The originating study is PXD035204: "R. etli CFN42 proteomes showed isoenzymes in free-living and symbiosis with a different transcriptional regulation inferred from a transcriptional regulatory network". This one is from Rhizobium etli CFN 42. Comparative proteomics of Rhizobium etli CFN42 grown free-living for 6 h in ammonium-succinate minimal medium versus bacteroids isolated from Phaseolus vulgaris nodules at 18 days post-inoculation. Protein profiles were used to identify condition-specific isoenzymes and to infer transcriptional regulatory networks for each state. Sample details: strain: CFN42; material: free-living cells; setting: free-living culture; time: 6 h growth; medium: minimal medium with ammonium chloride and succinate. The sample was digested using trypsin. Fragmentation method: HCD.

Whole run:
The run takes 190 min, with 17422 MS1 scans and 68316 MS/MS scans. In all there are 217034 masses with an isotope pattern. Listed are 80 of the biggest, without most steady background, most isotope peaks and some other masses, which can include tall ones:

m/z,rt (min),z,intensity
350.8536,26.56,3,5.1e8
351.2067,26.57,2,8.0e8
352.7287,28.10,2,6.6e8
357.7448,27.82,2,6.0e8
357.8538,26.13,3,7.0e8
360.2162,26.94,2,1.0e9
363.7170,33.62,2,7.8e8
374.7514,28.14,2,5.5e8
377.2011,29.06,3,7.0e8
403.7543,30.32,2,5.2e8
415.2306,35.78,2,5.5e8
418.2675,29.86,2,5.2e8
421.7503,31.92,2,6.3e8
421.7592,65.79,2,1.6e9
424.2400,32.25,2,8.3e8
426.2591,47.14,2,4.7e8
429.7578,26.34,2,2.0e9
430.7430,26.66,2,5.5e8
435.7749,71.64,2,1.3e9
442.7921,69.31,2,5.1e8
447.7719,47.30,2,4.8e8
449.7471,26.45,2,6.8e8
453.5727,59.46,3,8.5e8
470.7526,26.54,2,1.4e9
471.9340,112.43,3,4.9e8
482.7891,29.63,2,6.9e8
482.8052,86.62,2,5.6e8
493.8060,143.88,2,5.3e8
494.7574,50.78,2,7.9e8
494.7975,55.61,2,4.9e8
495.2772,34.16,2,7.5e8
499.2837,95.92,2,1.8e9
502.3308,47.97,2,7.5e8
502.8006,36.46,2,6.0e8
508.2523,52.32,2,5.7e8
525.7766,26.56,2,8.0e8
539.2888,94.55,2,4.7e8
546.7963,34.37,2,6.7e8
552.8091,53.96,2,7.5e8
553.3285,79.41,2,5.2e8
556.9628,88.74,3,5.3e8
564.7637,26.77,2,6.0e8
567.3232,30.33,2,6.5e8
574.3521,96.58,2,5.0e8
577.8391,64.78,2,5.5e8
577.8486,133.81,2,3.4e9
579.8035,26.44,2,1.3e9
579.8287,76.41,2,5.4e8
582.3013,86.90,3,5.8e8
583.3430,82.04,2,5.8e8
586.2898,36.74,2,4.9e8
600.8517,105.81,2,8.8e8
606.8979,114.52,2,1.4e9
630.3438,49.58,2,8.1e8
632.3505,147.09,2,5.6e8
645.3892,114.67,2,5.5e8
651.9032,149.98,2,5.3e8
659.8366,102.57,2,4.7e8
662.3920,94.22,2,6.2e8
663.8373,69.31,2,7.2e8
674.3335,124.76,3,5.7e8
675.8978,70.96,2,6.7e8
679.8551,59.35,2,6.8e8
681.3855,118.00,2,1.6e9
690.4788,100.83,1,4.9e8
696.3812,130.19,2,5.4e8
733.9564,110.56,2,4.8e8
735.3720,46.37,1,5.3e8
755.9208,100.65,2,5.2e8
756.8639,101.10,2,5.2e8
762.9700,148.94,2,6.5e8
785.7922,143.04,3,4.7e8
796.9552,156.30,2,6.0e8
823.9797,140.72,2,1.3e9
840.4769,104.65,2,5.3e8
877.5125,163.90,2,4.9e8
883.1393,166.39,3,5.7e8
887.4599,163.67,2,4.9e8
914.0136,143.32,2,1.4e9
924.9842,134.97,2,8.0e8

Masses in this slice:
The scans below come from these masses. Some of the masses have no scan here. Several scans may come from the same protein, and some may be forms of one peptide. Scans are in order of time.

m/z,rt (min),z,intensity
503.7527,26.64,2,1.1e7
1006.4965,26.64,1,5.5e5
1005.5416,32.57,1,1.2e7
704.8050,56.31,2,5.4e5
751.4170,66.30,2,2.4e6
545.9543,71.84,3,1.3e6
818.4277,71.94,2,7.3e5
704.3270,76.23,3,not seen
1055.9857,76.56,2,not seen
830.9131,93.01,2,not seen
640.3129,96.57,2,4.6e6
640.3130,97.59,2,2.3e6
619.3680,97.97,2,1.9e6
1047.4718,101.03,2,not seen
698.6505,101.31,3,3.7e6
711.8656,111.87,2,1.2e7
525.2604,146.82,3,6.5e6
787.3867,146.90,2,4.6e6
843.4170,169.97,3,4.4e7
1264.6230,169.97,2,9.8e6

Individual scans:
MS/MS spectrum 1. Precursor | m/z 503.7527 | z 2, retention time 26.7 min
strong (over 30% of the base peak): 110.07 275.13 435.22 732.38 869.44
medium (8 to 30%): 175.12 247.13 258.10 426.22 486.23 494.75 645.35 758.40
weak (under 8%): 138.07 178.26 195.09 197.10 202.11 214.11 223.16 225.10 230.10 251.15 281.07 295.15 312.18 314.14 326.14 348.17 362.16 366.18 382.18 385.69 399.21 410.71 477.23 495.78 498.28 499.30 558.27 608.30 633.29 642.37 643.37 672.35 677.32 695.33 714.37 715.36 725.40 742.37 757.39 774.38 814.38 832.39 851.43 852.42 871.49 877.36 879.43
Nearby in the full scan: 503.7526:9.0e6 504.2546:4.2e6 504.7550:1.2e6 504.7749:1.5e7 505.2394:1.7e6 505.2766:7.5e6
Ions assigned: 175.12 -> y1 +R; 312.18 -> y2 +H; 399.21 -> y3 +S; 498.28 -> y4 +V; 645.35 -> y5 +F; 732.38 -> y6 +S; 869.44 -> y7 +H; 435.22 -> y7(2+); 275.13 -> b2 +HH; 362.16 -> b3 +S; 608.30 -> b5 +FV; 695.33 -> b6 +S; 348.17 -> b6(2+); 832.39 -> b7 +H; 295.15 -> y2-17; 382.18 -> y3-17; 714.37 -> y6-18; 715.36 -> y6-17; 851.43 -> y7-18; 852.42 -> y7-17; 426.22 -> y7-18(2+); 677.32 -> b6-18; 814.38 -> b7-18; 247.13 -> a2; 494.75 -> parent-18(2+); 197.10 -> internal HS-28; 225.10 -> internal HS; 110.07 -> imm(H)
Peptide call: HHSFVSHR
How sure: 0.99
Source protein: 3-dehydroquinate dehydratase (aroQ, Q2K7W7)

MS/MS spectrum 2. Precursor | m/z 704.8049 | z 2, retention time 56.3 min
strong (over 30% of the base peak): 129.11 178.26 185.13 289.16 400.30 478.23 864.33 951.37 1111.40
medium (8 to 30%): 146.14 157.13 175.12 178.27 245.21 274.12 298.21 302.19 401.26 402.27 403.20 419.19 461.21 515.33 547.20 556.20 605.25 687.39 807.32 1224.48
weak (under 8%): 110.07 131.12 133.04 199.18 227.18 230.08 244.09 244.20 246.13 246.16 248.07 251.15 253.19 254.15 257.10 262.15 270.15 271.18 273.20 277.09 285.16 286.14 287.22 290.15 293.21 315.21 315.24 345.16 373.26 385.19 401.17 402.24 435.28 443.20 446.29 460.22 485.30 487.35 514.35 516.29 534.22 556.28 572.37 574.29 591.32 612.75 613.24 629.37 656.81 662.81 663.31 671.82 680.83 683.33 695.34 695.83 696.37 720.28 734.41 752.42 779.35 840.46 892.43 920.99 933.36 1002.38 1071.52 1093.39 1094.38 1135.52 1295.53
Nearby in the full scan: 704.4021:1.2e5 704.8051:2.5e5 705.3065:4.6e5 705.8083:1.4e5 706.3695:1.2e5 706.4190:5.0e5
Ions assigned: 175.12 -> y1 +R; 290.15 -> y2 +D; 419.19 -> y3 +E; 534.22 -> y4 +D; 605.25 -> y5 +A; 720.28 -> y6 +D; 807.32 -> y7 +S; 864.33 -> y8 +G; 951.37 -> y9 +S; 1111.40 -> y10 +C(+57.02); 556.20 -> y10(2+); 1224.48 -> y11 +I; 612.75 -> y11(2+); 1295.53 -> y12 +A; 185.13 -> b2 +LA; 298.21 -> b3 +I; 933.36 -> y9-18; 1093.39 -> y10-18; 1094.38 -> y10-17; 547.20 -> y10-18(2+); 157.13 -> a2; 246.13 -> internal IC(+57.02)-28; 248.07 -> internal C(+57.02)S; 274.12 -> internal IC(+57.02); 345.16 -> internal AIC(+57.02); 133.04 -> imm(C(cam)); 613.24 -> y11(2+)+i
Peptide call: LAIC(+57.02)SGSDADEDR
How sure: 0.99
Source protein: Two-component response regulator protein (RHE_CH00627, Q2KCJ3)

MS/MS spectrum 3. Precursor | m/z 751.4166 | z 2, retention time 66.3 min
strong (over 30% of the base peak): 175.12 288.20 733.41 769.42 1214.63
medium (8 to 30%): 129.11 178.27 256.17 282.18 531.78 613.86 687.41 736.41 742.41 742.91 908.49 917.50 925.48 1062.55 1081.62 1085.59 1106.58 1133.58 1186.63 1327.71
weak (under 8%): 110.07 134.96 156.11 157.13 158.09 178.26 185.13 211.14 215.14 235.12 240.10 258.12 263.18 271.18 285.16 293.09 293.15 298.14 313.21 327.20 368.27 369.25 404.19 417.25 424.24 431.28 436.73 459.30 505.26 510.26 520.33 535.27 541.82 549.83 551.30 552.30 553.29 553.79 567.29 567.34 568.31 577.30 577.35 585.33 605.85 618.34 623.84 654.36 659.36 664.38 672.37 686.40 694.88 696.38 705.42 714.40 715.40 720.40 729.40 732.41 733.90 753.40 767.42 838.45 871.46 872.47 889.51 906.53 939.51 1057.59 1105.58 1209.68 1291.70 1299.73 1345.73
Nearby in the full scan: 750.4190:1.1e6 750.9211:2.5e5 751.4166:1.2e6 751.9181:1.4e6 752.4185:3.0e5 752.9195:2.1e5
Ions assigned: 175.12 -> y1 +R; 288.20 -> y2 +I; 567.34 -> y5 +AAH; 696.38 -> y6 +E; 767.42 -> y7 +A; 838.45 -> y8 +A; 925.48 -> y9 +S; 1062.55 -> y10 +H; 531.78 -> y10(2+); 1133.58 -> y11 +A; 567.29 -> y11(2+); 623.84 -> y12(2+) +L; 659.36 -> y13(2+) +A; 185.13 -> b2 +AI; 256.17 -> b3 +A; 369.25 -> b4 +L; 577.35 -> b6 +AH; 664.38 -> b7 +S; 1214.63 -> b13; 1327.71 -> b14 +I; 158.09 -> y1-17; 271.18 -> y2-17; 157.13 -> a2; 1186.63 -> a13; 742.41 -> parent-18(2+); 110.07 -> imm(H); 742.91 -> parent-18(2+)+i
Peptide call: AIALAHSAAEAAHIR
How sure: 0.99
Source protein: Probable RNA polymerase sigma factor protein (Sigma-70) (RHE_CH03120, Q2K5K0)

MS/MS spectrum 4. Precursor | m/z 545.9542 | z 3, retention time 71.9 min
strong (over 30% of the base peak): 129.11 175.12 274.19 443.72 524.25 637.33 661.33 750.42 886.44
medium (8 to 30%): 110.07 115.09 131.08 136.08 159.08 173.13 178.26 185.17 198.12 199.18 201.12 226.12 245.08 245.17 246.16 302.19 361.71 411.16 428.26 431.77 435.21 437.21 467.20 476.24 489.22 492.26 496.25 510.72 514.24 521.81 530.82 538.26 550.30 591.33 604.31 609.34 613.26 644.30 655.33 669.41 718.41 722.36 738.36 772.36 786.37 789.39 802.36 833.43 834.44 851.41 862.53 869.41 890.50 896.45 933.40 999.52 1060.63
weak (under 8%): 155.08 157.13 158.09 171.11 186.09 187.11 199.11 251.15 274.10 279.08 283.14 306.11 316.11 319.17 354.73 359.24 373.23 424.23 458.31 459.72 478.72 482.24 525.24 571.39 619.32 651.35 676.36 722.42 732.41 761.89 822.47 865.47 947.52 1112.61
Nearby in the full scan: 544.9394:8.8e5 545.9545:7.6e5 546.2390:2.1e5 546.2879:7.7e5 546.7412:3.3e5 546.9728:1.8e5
Ions assigned: 175.12 -> y1 +R; 274.19 -> y2 +V; 476.24 -> y4 +SD; 604.31 -> y5 +Q; 661.33 -> y6 +G; 789.39 -> y7 +Q; 886.44 -> y8 +P; 443.72 -> y8(2+); 999.52 -> y9 +I; 1112.61 -> y10 +L; 761.89 -> y14(2+); 201.12 -> b2 +LS; 524.25 -> b5 +DAH; 637.33 -> b6 +L; 319.17 -> b6(2+); 750.42 -> b7 +I; 424.23 -> b8(2+) +P; 158.09 -> y1-17; 644.30 -> y6-17; 772.36 -> y7-17; 869.41 -> y8-17; 435.21 -> y8-17(2+); 619.32 -> b6-18; 732.41 -> b7-18; 722.36 -> b14-18(2+); 173.13 -> a2; 496.25 -> a5; 609.34 -> a6; 722.42 -> a7; 186.09 -> internal QG; 198.12 -> internal PQ-28; 226.12 -> internal PQ; 251.15 -> internal HL; 274.10 -> internal SDA; 283.14 -> internal PQG; 411.16 -> internal SDAH; 437.21 -> internal DAHL; 613.26 -> internal PQGQSD; 110.07 -> imm(H)
Peptide call: LSDAHLIPQGQSDVR
How sure: 0.99
Source protein: Probable polysaccharide synthesis/transport transmembrane protein (RHE_CH01562, Q2K9X2)

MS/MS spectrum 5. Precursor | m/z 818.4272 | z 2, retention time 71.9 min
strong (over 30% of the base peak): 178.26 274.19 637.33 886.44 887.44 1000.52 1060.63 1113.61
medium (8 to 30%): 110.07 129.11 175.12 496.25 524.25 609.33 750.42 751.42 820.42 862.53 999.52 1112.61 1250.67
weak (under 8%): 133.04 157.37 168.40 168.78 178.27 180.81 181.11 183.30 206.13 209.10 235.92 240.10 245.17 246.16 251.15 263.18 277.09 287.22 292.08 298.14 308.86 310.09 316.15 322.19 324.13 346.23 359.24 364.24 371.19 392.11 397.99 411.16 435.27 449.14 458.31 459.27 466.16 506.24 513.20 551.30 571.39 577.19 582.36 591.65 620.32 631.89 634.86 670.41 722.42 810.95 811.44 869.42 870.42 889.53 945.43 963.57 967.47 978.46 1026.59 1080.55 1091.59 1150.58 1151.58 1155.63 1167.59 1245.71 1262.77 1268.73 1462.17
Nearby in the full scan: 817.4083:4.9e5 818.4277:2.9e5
Same neutral mass as scan 4, in a different charge state and at about the same time. Shared peaks include that scan's b5, b6, b7, y1, y2, y8, y9 and y10.
Ions assigned: 175.12 -> y1 +R; 274.19 -> y2 +V; 886.44 -> y8; 999.52 -> y9 +I; 1112.61 -> y10 +L; 316.15 -> b3 +LSD; 524.25 -> b5 +AH; 637.33 -> b6 +L; 750.42 -> b7 +I; 298.14 -> b3-18; 506.24 -> b5-18; 496.25 -> a5; 609.33 -> a6; 722.42 -> a7; 322.19 -> internal AHL; 324.13 -> internal DAH; 364.24 -> internal HLI; 411.16 -> internal SDAH; 435.27 -> internal AHLI; 110.07 -> imm(H)
Peptide call: LSDAHLIPQGQSDVR
How sure: 0.90
Source protein: Probable polysaccharide synthesis/transport transmembrane protein (RHE_CH01562, Q2K9X2)

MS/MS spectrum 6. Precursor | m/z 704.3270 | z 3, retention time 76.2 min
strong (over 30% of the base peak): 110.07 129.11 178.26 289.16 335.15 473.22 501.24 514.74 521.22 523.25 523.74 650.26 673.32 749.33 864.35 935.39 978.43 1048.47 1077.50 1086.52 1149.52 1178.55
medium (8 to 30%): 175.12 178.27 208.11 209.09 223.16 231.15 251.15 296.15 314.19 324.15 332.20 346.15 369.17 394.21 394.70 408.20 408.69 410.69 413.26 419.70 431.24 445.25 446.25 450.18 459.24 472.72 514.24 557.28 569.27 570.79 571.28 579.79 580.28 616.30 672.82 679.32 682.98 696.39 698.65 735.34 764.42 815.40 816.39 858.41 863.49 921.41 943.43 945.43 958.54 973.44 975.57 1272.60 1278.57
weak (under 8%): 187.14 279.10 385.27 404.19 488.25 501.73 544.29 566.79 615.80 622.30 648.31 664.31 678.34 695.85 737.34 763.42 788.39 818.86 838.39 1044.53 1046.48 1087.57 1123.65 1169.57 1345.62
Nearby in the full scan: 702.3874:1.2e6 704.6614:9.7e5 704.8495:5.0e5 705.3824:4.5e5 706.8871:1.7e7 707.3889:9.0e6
Ions assigned: 175.12 -> y1 +R; 335.15 -> y2 +C(+57.02); 450.18 -> y3 +D; 521.22 -> y4 +A; 650.26 -> y5 +E; 749.33 -> y6 +V; 864.35 -> y7 +D; 935.39 -> y8 +A; 1048.47 -> y9 +L; 1149.52 -> y10 +T; 1278.57 -> y11 +E; 943.43 -> y16(2+); 208.11 -> b2-18; 209.09 -> b2-17; 346.15 -> b3-17; 459.24 -> b4-17; 622.30 -> b5-17; 678.34 -> b6-18; 679.32 -> b6-17; 815.40 -> b7-18; 816.39 -> b7-17; 408.20 -> b7-18(2+); 408.69 -> b7-17(2+); 945.43 -> b8-17; 472.72 -> b8-18(2+); 473.22 -> b8-17(2+); 1046.48 -> b9-17; 523.25 -> b9-18(2+); 523.74 -> b9-17(2+); 579.79 -> b10-18(2+); 580.28 -> b10-17(2+); 615.80 -> b11-17(2+); 1345.62 -> b12-17; 672.82 -> b12-18(2+); 673.32 -> b12-17(2+); 698.65 -> parent-17(3+); 223.16 -> internal HI-28; 251.15 -> internal HI; 110.07 -> imm(H); 616.30 -> b11-17(2+)+i
Peptide call: QPHIYGHETLADVEADC(+57.02)R
How sure: 0.99
Source protein: 3-dehydroquinate dehydratase (aroQ, Q2K7W7)

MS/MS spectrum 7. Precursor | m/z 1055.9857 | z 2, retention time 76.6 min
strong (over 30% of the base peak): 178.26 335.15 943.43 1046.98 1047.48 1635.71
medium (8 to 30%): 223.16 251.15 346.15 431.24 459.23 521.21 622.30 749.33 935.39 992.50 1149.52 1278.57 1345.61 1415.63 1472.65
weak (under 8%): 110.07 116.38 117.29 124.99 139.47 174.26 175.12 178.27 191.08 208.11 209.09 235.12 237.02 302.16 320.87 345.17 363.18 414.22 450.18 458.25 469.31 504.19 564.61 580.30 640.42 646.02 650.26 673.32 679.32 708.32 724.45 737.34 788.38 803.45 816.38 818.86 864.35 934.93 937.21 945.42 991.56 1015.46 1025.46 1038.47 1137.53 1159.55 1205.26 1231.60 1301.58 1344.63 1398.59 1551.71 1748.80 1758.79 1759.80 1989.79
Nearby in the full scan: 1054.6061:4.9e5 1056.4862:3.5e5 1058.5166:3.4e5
Same neutral mass as scan 6, at another charge and at about the same time. Recurring here: scan 6's y4, y5, y6, y7, y8, y10, y11 and y16(2+).
Ions assigned: 175.12 -> y1 +R; 335.15 -> y2 +C(+57.02); 450.18 -> y3 +D; 521.21 -> y4 +A; 650.26 -> y5 +E; 749.33 -> y6 +V; 864.35 -> y7 +D; 935.39 -> y8 +A; 1149.52 -> y10 +TL; 1278.57 -> y11 +E; 1415.63 -> y12 +H; 708.32 -> y12(2+); 1472.65 -> y13 +G; 1635.71 -> y14 +Y; 1748.80 -> y15 +I; 943.43 -> y16(2+) +H; 363.18 -> b3 +QPH; 504.19 -> y4-17; 1398.59 -> y12-17; 208.11 -> b2-18; 209.09 -> b2-17; 345.17 -> b3-18; 346.15 -> b3-17; 458.25 -> b4-18; 459.23 -> b4-17; 622.30 -> b5-17; 679.32 -> b6-17; 816.38 -> b7-17; 945.42 -> b8-17; 1159.55 -> b10-17; 1344.63 -> b12-18; 1345.61 -> b12-17; 673.32 -> b12-17(2+); 1759.80 -> b16-17; 1046.98 -> parent-18(2+); 1047.48 -> parent-17(2+); 223.16 -> internal HI-28; 235.12 -> internal PH; 251.15 -> internal HI; 414.22 -> internal HIY; 110.07 -> imm(H)
Peptide call: QPHIYGHETLADVEADC(+57.02)R
How sure: 0.99
Source protein: 3-dehydroquinate dehydratase (aroQ, Q2K7W7)

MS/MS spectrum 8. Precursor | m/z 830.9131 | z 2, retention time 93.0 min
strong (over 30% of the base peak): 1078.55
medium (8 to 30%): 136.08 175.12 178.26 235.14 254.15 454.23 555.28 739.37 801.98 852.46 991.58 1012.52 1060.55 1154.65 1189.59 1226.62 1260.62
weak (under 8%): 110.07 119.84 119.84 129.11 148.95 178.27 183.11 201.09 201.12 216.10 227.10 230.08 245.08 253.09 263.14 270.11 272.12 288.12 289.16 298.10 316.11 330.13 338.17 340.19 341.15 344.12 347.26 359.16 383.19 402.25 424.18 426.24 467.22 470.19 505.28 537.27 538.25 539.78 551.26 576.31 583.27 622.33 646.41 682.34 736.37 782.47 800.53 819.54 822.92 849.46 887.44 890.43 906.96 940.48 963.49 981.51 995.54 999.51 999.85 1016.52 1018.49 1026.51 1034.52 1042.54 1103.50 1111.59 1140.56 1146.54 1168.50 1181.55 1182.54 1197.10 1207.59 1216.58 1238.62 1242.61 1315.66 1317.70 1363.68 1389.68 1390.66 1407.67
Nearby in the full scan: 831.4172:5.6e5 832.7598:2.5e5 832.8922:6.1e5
Ions assigned: nothing assigned
Peptide call: no peptide assigned

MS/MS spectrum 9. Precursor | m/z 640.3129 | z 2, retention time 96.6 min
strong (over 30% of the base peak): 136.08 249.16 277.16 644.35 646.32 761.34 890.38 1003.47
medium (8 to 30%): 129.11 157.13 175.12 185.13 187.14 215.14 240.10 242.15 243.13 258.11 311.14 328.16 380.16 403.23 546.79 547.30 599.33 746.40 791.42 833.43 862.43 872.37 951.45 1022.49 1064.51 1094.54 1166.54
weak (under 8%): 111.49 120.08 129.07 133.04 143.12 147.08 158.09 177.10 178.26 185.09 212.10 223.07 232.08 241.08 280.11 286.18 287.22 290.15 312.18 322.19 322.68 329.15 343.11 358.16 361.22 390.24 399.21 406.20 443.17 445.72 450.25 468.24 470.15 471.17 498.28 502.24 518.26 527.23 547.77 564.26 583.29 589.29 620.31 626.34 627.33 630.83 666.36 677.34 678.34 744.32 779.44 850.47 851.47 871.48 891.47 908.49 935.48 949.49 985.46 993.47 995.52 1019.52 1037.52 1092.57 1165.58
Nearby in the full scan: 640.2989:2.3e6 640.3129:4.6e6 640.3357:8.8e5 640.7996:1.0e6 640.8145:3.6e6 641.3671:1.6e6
Ions assigned: 175.12 -> y1 +R; 290.15 -> y2 +D; 403.23 -> y3 +I; 518.26 -> y4 +D; 589.29 -> y5 +A; 646.32 -> y6 +G; 761.34 -> y7 +D; 1003.47 -> y9 +IE; 502.24 -> y9(2+); 1166.54 -> y10 +Y; 277.16 -> b2 +LY; 390.24 -> b3 +I; 158.09 -> y1-17; 744.32 -> y7-17; 872.37 -> y8-18; 985.46 -> y9-18; 249.16 -> a2; 129.07 -> internal GA; 215.14 -> internal IE-28; 243.13 -> internal IE; 358.16 -> internal IED; 406.20 -> internal YIE; 136.08 -> imm(Y)
Peptide call: LYIEDGADIDR
How sure: 0.99
Source protein: Succinate--CoA ligase [ADP-forming] subunit beta (sucC, Q2K3F0)

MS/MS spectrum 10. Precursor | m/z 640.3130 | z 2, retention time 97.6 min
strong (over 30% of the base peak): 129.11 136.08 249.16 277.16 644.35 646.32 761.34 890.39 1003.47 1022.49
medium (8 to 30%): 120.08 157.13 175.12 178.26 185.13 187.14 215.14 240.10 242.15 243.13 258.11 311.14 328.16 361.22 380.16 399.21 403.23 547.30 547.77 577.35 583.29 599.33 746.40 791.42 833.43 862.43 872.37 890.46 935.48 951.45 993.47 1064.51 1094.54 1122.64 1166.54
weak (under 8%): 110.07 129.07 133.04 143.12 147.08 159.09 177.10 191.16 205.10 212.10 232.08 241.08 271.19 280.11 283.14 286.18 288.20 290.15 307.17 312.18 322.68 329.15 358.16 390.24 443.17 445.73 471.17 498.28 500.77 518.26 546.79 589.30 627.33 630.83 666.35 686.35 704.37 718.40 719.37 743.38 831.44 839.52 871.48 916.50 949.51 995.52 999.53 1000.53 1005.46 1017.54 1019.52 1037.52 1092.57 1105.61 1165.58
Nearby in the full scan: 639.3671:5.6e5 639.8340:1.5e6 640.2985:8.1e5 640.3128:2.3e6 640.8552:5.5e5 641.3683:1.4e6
Same precursor as scan 9. Recurring here: scan 9's y2, y3, y4, y5, y6, y7, y9 and y10.
Ions assigned: 175.12 -> y1 +R; 290.15 -> y2 +D; 403.23 -> y3 +I; 518.26 -> y4 +D; 589.30 -> y5 +A; 646.32 -> y6 +G; 761.34 -> y7 +D; 890.39 -> y8 +E; 1003.47 -> y9 +I; 1166.54 -> y10 +Y; 277.16 -> b2 +LY; 390.24 -> b3 +I; 872.37 -> y8-18; 249.16 -> a2; 358.16 -> internal IED; 136.08 -> imm(Y)
Peptide call: LYIEDGADIDR
How sure: 0.99
Source protein: Succinate--CoA ligase [ADP-forming] subunit beta (sucC, Q2K3F0)

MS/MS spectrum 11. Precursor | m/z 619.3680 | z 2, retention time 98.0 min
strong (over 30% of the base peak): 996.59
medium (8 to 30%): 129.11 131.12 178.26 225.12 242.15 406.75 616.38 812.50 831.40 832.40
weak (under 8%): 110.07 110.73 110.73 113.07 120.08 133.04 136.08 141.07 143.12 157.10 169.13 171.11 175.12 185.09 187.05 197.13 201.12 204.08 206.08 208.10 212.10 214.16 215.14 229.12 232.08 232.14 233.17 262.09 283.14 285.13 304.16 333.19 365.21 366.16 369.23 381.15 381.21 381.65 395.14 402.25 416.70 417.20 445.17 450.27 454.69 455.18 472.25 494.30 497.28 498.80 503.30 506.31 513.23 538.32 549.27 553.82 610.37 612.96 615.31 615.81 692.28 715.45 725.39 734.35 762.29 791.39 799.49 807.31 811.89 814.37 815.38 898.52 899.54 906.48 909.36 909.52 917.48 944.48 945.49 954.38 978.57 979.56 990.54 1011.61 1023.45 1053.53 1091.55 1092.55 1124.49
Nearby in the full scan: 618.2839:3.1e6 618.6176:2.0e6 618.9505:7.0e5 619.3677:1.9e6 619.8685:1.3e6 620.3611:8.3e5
Ions assigned: 175.12 -> y1 +R; 402.25 -> y3 +LN; 503.30 -> y4 +T; 616.38 -> y5 +I; 715.45 -> y6 +V; 812.50 -> y7 +P; 406.75 -> y7(2+); 899.54 -> y8 +S; 450.27 -> y8(2+); 996.59 -> y9 +P; 498.80 -> y9(2+); 242.15 -> b2 +IQ; 978.57 -> y9-18; 979.56 -> y9-17; 553.82 -> y10-18(2+); 225.12 -> b2-17; 214.16 -> a2; 610.37 -> parent-18(2+); 157.10 -> internal PS-28; 169.13 -> internal PV-28; 185.09 -> internal PS; 197.13 -> internal PV; 215.14 -> internal IT; 381.21 -> internal PSPV; 494.30 -> internal PSPVI
Peptide call: IQPSPVITLNR
How sure: 0.99
Source protein: Probable RNA polymerase sigma factor protein (Sigma-70) (RHE_CH03120, Q2K5K0)

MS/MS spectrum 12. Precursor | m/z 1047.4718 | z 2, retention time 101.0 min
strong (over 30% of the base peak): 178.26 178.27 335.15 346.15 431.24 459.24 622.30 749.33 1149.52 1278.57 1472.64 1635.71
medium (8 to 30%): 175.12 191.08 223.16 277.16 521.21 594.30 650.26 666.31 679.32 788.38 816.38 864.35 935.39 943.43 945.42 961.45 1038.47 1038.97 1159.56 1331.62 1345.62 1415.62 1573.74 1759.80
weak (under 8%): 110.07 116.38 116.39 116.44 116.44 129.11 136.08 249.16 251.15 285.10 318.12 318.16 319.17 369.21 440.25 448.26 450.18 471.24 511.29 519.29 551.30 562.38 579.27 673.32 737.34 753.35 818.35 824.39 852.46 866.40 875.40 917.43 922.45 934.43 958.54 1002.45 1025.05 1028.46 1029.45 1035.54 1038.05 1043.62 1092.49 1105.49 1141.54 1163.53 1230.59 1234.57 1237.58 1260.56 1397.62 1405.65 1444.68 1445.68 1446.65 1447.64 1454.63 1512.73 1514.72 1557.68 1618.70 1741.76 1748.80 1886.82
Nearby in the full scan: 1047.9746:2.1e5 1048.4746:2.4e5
Against scan 7, the neutral mass is about 17.03 Da lighter. Recurring here: scan 7's y8, y10, y11, y12, y13, y14, y15 and y16(2+). Shifted by that mass: that scan's b3 to 346.15.
Ions assigned: 175.12 -> y1 +R; 335.15 -> y2 +C(+57.02); 450.18 -> y3 +D; 521.21 -> y4 +A; 650.26 -> y5 +E; 749.33 -> y6 +V; 864.35 -> y7 +D; 935.39 -> y8 +A; 1149.52 -> y10 +TL; 1278.57 -> y11 +E; 1415.62 -> y12 +H; 1472.64 -> y13 +G; 1635.71 -> y14 +Y; 818.35 -> y14(2+); 1748.80 -> y15 +I; 943.43 -> y16(2+) +H; 346.15 -> b3 +(-17.03)-QPH; 459.24 -> b4 +I; 622.30 -> b5 +Y; 679.32 -> b6 +G; 816.38 -> b7 +H; 945.42 -> b8 +E; 1159.56 -> b10 +TL; 1230.59 -> b11 +A; 1345.62 -> b12 +D; 673.32 -> b12(2+); 1444.68 -> b13 +V; 1573.74 -> b14 +E; 1759.80 -> b16 +AD; 318.12 -> y2-17; 1260.56 -> y11-18; 1397.62 -> y12-18; 1454.63 -> y13-18; 934.43 -> y16-18(2+); 191.08 -> b2-18; 1028.46 -> b9-18; 1029.45 -> b9-17; 1141.54 -> b10-18; 318.16 -> a3; 431.24 -> a4; 594.30 -> a5; 788.38 -> a7; 917.43 -> a8; 1038.47 -> parent-18(2+); 1038.97 -> parent-17(2+); 223.16 -> internal HI-28; 249.16 -> internal IY-28; 251.15 -> internal HI; 277.16 -> internal IY; 471.24 -> internal HIYG; 110.07 -> imm(H); 136.08 -> imm(Y); 1445.68 -> b13+i
Peptide call: (-17.03)-QPHIYGHETLADVEADC(+57.02)R
How sure: 0.99
Source protein: 3-dehydroquinate dehydratase (aroQ, Q2K7W7)

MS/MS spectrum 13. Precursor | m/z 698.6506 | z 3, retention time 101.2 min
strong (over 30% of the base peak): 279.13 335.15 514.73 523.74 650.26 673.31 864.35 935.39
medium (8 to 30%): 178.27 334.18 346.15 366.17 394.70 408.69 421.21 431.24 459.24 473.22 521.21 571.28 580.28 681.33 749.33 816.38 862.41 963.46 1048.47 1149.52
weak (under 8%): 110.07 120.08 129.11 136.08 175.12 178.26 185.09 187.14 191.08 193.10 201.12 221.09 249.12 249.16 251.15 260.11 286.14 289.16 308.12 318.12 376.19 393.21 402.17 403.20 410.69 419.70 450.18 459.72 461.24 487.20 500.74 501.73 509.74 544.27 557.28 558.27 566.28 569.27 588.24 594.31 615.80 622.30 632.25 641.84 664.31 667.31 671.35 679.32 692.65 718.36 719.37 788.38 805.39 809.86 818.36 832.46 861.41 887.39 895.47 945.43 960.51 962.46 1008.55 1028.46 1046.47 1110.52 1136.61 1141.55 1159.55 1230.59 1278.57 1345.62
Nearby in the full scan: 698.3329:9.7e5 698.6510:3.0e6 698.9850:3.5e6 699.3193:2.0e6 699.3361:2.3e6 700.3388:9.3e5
The same neutral mass as scan 12, at another charge and at about the same time. The peaks in common include that scan's y4, y5, y6, y7, y8, y10, y11 and y14(2+).
Ions assigned: 175.12 -> y1 +R; 335.15 -> y2 +C(+57.02); 450.18 -> y3 +D; 521.21 -> y4 +A; 650.26 -> y5 +E; 749.33 -> y6 +V; 864.35 -> y7 +D; 935.39 -> y8 +A; 1048.47 -> y9 +L; 1149.52 -> y10 +T; 1278.57 -> y11 +E; 818.36 -> y14(2+) +YGH; 346.15 -> b3 +(-17.03)-QPH; 459.24 -> b4 +I; 622.30 -> b5 +Y; 679.32 -> b6 +G; 816.38 -> b7 +H; 408.69 -> b7(2+); 945.43 -> b8 +E; 473.22 -> b8(2+); 1046.47 -> b9 +T; 523.74 -> b9(2+); 1159.55 -> b10 +L; 580.28 -> b10(2+); 1230.59 -> b11 +A; 615.80 -> b11(2+); 1345.62 -> b12 +D; 673.31 -> b12(2+); 318.12 -> y2-17; 632.25 -> y5-18; 191.08 -> b2-18; 1028.46 -> b9-18; 514.73 -> b9-18(2+); 1141.55 -> b10-18; 571.28 -> b10-18(2+); 664.31 -> b12-18(2+); 431.24 -> a4; 594.31 -> a5; 788.38 -> a7; 692.65 -> parent-18(3+); 193.10 -> internal YG-28; 221.09 -> internal YG; 251.15 -> internal HI; 286.14 -> internal ADV; 334.18 -> internal IYG; 487.20 -> internal YGHE; 110.07 -> imm(H); 136.08 -> imm(Y)
Peptide call: (-17.03)-QPHIYGHETLADVEADC(+57.02)R
How sure: 0.99
Source protein: 3-dehydroquinate dehydratase (aroQ, Q2K7W7)

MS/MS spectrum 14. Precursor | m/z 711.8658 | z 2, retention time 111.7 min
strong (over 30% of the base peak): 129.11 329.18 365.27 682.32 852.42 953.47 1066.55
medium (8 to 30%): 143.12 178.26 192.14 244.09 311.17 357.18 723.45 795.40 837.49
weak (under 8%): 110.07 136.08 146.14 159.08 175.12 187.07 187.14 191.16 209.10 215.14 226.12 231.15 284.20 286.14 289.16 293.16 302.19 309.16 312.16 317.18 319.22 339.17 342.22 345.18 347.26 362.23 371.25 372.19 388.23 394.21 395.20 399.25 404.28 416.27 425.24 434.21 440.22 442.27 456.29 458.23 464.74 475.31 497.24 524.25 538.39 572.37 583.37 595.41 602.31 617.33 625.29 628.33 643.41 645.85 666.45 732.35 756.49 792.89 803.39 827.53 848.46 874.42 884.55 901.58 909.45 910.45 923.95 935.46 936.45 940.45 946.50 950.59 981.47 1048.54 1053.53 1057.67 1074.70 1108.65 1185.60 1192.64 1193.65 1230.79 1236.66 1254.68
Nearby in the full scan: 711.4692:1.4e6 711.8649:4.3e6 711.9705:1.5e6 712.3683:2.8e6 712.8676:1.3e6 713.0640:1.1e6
Ions assigned: 175.12 -> y1 +R; 395.20 -> y3 +GY; 524.25 -> y4 +E; 625.29 -> y5 +T; 682.32 -> y6 +G; 795.40 -> y7 +L; 852.42 -> y8 +G; 953.47 -> y9 +T; 1066.55 -> y10 +I; 1236.66 -> y12 +GI; 187.07 -> b2 +AD; 244.09 -> b3 +G; 357.18 -> b4 +I; 628.33 -> b7 +ITG; 935.46 -> y9-18; 936.45 -> y9-17; 1048.54 -> y10-18; 339.17 -> b4-18; 159.08 -> a2; 329.18 -> a4; 187.14 -> internal IT-28; 215.14 -> internal IT; 284.20 -> internal GII; 286.14 -> internal DGI; 136.08 -> imm(Y)
Peptide call: ADGIITGLGTEGYR
How sure: 0.99
Source protein: 3-dehydroquinate dehydratase (aroQ, Q2K7W7)

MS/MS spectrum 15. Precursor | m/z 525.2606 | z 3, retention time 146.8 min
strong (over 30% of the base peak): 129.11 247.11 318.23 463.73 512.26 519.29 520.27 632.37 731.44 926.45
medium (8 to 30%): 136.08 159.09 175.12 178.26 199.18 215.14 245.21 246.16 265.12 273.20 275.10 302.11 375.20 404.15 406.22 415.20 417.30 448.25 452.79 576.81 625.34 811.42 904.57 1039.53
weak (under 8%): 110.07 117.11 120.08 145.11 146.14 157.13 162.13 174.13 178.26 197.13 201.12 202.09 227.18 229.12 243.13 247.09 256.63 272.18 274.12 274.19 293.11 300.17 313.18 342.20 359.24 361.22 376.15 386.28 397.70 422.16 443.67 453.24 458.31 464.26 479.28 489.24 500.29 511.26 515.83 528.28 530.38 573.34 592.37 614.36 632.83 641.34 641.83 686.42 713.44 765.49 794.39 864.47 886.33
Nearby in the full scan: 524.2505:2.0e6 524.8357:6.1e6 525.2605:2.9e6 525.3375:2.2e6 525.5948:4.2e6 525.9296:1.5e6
Ions assigned: 175.12 -> y1 +R; 246.16 -> y2 +A; 375.20 -> y3 +E; 512.26 -> y4 +H; 256.63 -> y4(2+); 625.34 -> y5 +I; 313.18 -> y5(2+); 811.42 -> y6 +W; 406.22 -> y6(2+); 926.45 -> y7 +D; 463.73 -> y7(2+); 1039.53 -> y8 +I; 520.27 -> y8(2+); 576.81 -> y9(2+) +I; 641.34 -> y10(2+) +E; 293.11 -> b2 +EY; 422.16 -> b3 +E; 397.70 -> y6-17(2+); 511.26 -> y8-18(2+); 275.10 -> b2-18; 404.15 -> b3-18; 265.12 -> a2; 342.20 -> internal IID; 415.20 -> internal IDW; 528.28 -> internal IIDW; 110.07 -> imm(H); 136.08 -> imm(Y); 159.09 -> imm(W)
Peptide call: EYEIIDWIHEAR
How sure: 0.99
Source protein: 3-dehydroquinate dehydratase (aroQ, Q2K7W7)

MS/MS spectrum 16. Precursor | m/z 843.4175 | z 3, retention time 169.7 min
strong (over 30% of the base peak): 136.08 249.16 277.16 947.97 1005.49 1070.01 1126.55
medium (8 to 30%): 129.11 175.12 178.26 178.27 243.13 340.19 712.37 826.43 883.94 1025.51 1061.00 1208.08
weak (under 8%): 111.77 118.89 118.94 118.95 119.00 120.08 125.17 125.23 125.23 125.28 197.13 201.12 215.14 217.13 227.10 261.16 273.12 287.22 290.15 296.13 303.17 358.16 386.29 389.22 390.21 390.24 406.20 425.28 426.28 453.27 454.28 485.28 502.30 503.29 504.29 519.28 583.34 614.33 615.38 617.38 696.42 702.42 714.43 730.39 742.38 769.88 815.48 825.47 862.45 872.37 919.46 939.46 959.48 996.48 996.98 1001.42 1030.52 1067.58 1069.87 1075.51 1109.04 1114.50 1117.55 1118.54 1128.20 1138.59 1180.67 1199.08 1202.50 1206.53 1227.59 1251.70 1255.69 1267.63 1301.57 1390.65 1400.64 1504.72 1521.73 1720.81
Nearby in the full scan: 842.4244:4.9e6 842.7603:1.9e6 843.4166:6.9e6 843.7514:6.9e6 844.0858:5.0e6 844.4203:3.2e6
Relative to scan 10, this peptide measures about 1248.62 Da heavier. Recurring here: that scan's b2, b3, y1 and y2.
Ions assigned: 175.12 -> y1 +R; 290.15 -> y2 +D; 389.22 -> y3 +V; 502.30 -> y4 +L; 615.38 -> y5 +L; 702.42 -> y6 +S; 862.45 -> y7 +C(+57.02); 1025.51 -> y8 +Y; 1138.59 -> y9 +L; 1267.63 -> y10 +E; 712.37 -> y11(2+) +R; 769.88 -> y12(2+) +D; 826.43 -> y13(2+) +I; 883.94 -> y14(2+) +D; 919.46 -> y15(2+) +A; 947.97 -> y16(2+) +G; 1005.49 -> y17(2+) +D; 1070.01 -> y18(2+) +E; 1126.55 -> y19(2+) +I; 1208.08 -> y20(2+) +Y; 277.16 -> b2 +LY; 390.24 -> b3 +I; 519.28 -> b4 +E; 1390.65 -> b12; 273.12 -> y2-17; 485.28 -> y4-17; 1521.73 -> y12-17; 939.46 -> y16-17(2+); 996.48 -> y17-18(2+); 996.98 -> y17-17(2+); 1061.00 -> y18-18(2+); 1117.55 -> y19-18(2+); 1199.08 -> y20-18(2+); 249.16 -> a2; 201.12 -> internal SL; 215.14 -> internal IE-28; 243.13 -> internal IE; 358.16 -> internal IED; 406.20 -> internal YIE; 136.08 -> imm(Y)
Peptide call: LYIEDGADIDRELYC(+57.02)SLLVDR
How sure: 0.99
Source protein: Succinate--CoA ligase [ADP-forming] subunit beta (sucC, Q2K3F0)

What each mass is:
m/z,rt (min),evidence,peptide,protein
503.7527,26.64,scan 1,HHSFVSHR,aroQ
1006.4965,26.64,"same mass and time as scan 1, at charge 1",HHSFVSHR,aroQ
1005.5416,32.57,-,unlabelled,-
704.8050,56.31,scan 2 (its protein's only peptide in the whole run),LAIC(+57.02)SGSDADEDR,Two-component response regulator protein (Q2KCJ3) (rests on one peptide)
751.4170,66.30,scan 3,AIALAHSAAEAAHIR,Probable RNA polymerase sigma factor protein (Sigma-70) (Q2K5K0)
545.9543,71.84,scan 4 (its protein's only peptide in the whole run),LSDAHLIPQGQSDVR,Probable polysaccharide synthesis/transport transmembrane protein (Q2K9X2) (rests on one peptide)
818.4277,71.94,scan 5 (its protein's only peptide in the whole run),LSDAHLIPQGQSDVR,Probable polysaccharide synthesis/transport transmembrane protein (Q2K9X2) (rests on one peptide)
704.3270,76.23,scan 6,QPHIYGHETLADVEADC(+57.02)R,aroQ
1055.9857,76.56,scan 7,QPHIYGHETLADVEADC(+57.02)R,aroQ
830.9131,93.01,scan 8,unlabelled,-
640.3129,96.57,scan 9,LYIEDGADIDR,sucC
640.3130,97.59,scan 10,LYIEDGADIDR,sucC
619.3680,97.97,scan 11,IQPSPVITLNR,Probable RNA polymerase sigma factor protein (Sigma-70) (Q2K5K0)
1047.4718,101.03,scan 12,(-17.03)-QPHIYGHETLADVEADC(+57.02)R,aroQ
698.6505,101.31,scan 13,(-17.03)-QPHIYGHETLADVEADC(+57.02)R,aroQ
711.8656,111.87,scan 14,ADGIITGLGTEGYR,aroQ
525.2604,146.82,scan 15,EYEIIDWIHEAR,aroQ
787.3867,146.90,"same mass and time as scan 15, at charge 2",EYEIIDWIHEAR,aroQ
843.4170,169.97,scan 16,LYIEDGADIDRELYC(+57.02)SLLVDR,sucC
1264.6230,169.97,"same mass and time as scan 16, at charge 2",LYIEDGADIDRELYC(+57.02)SLLVDR,sucC

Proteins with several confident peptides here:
- Scans 1, 6, 7, 12, 13, 14 and 15: 4 peptides of 3-dehydroquinate dehydratase (aroQ, Q2K7W7). These scans cover residues 19-36, 54-65 and 112-133 of its 149 residues.
- Scans 3 and 11: 2 peptides of Probable RNA polymerase sigma factor protein (Sigma-70) (RHE_CH03120, Q2K5K0). These scans cover residues 325-335 and 389-403 of its 419 residues.
- Scans 9, 10 and 16: 2 peptides of Succinate--CoA ligase [ADP-forming] subunit beta (sucC, Q2K3F0). These scans cover residues 106-126 of its 397 residues.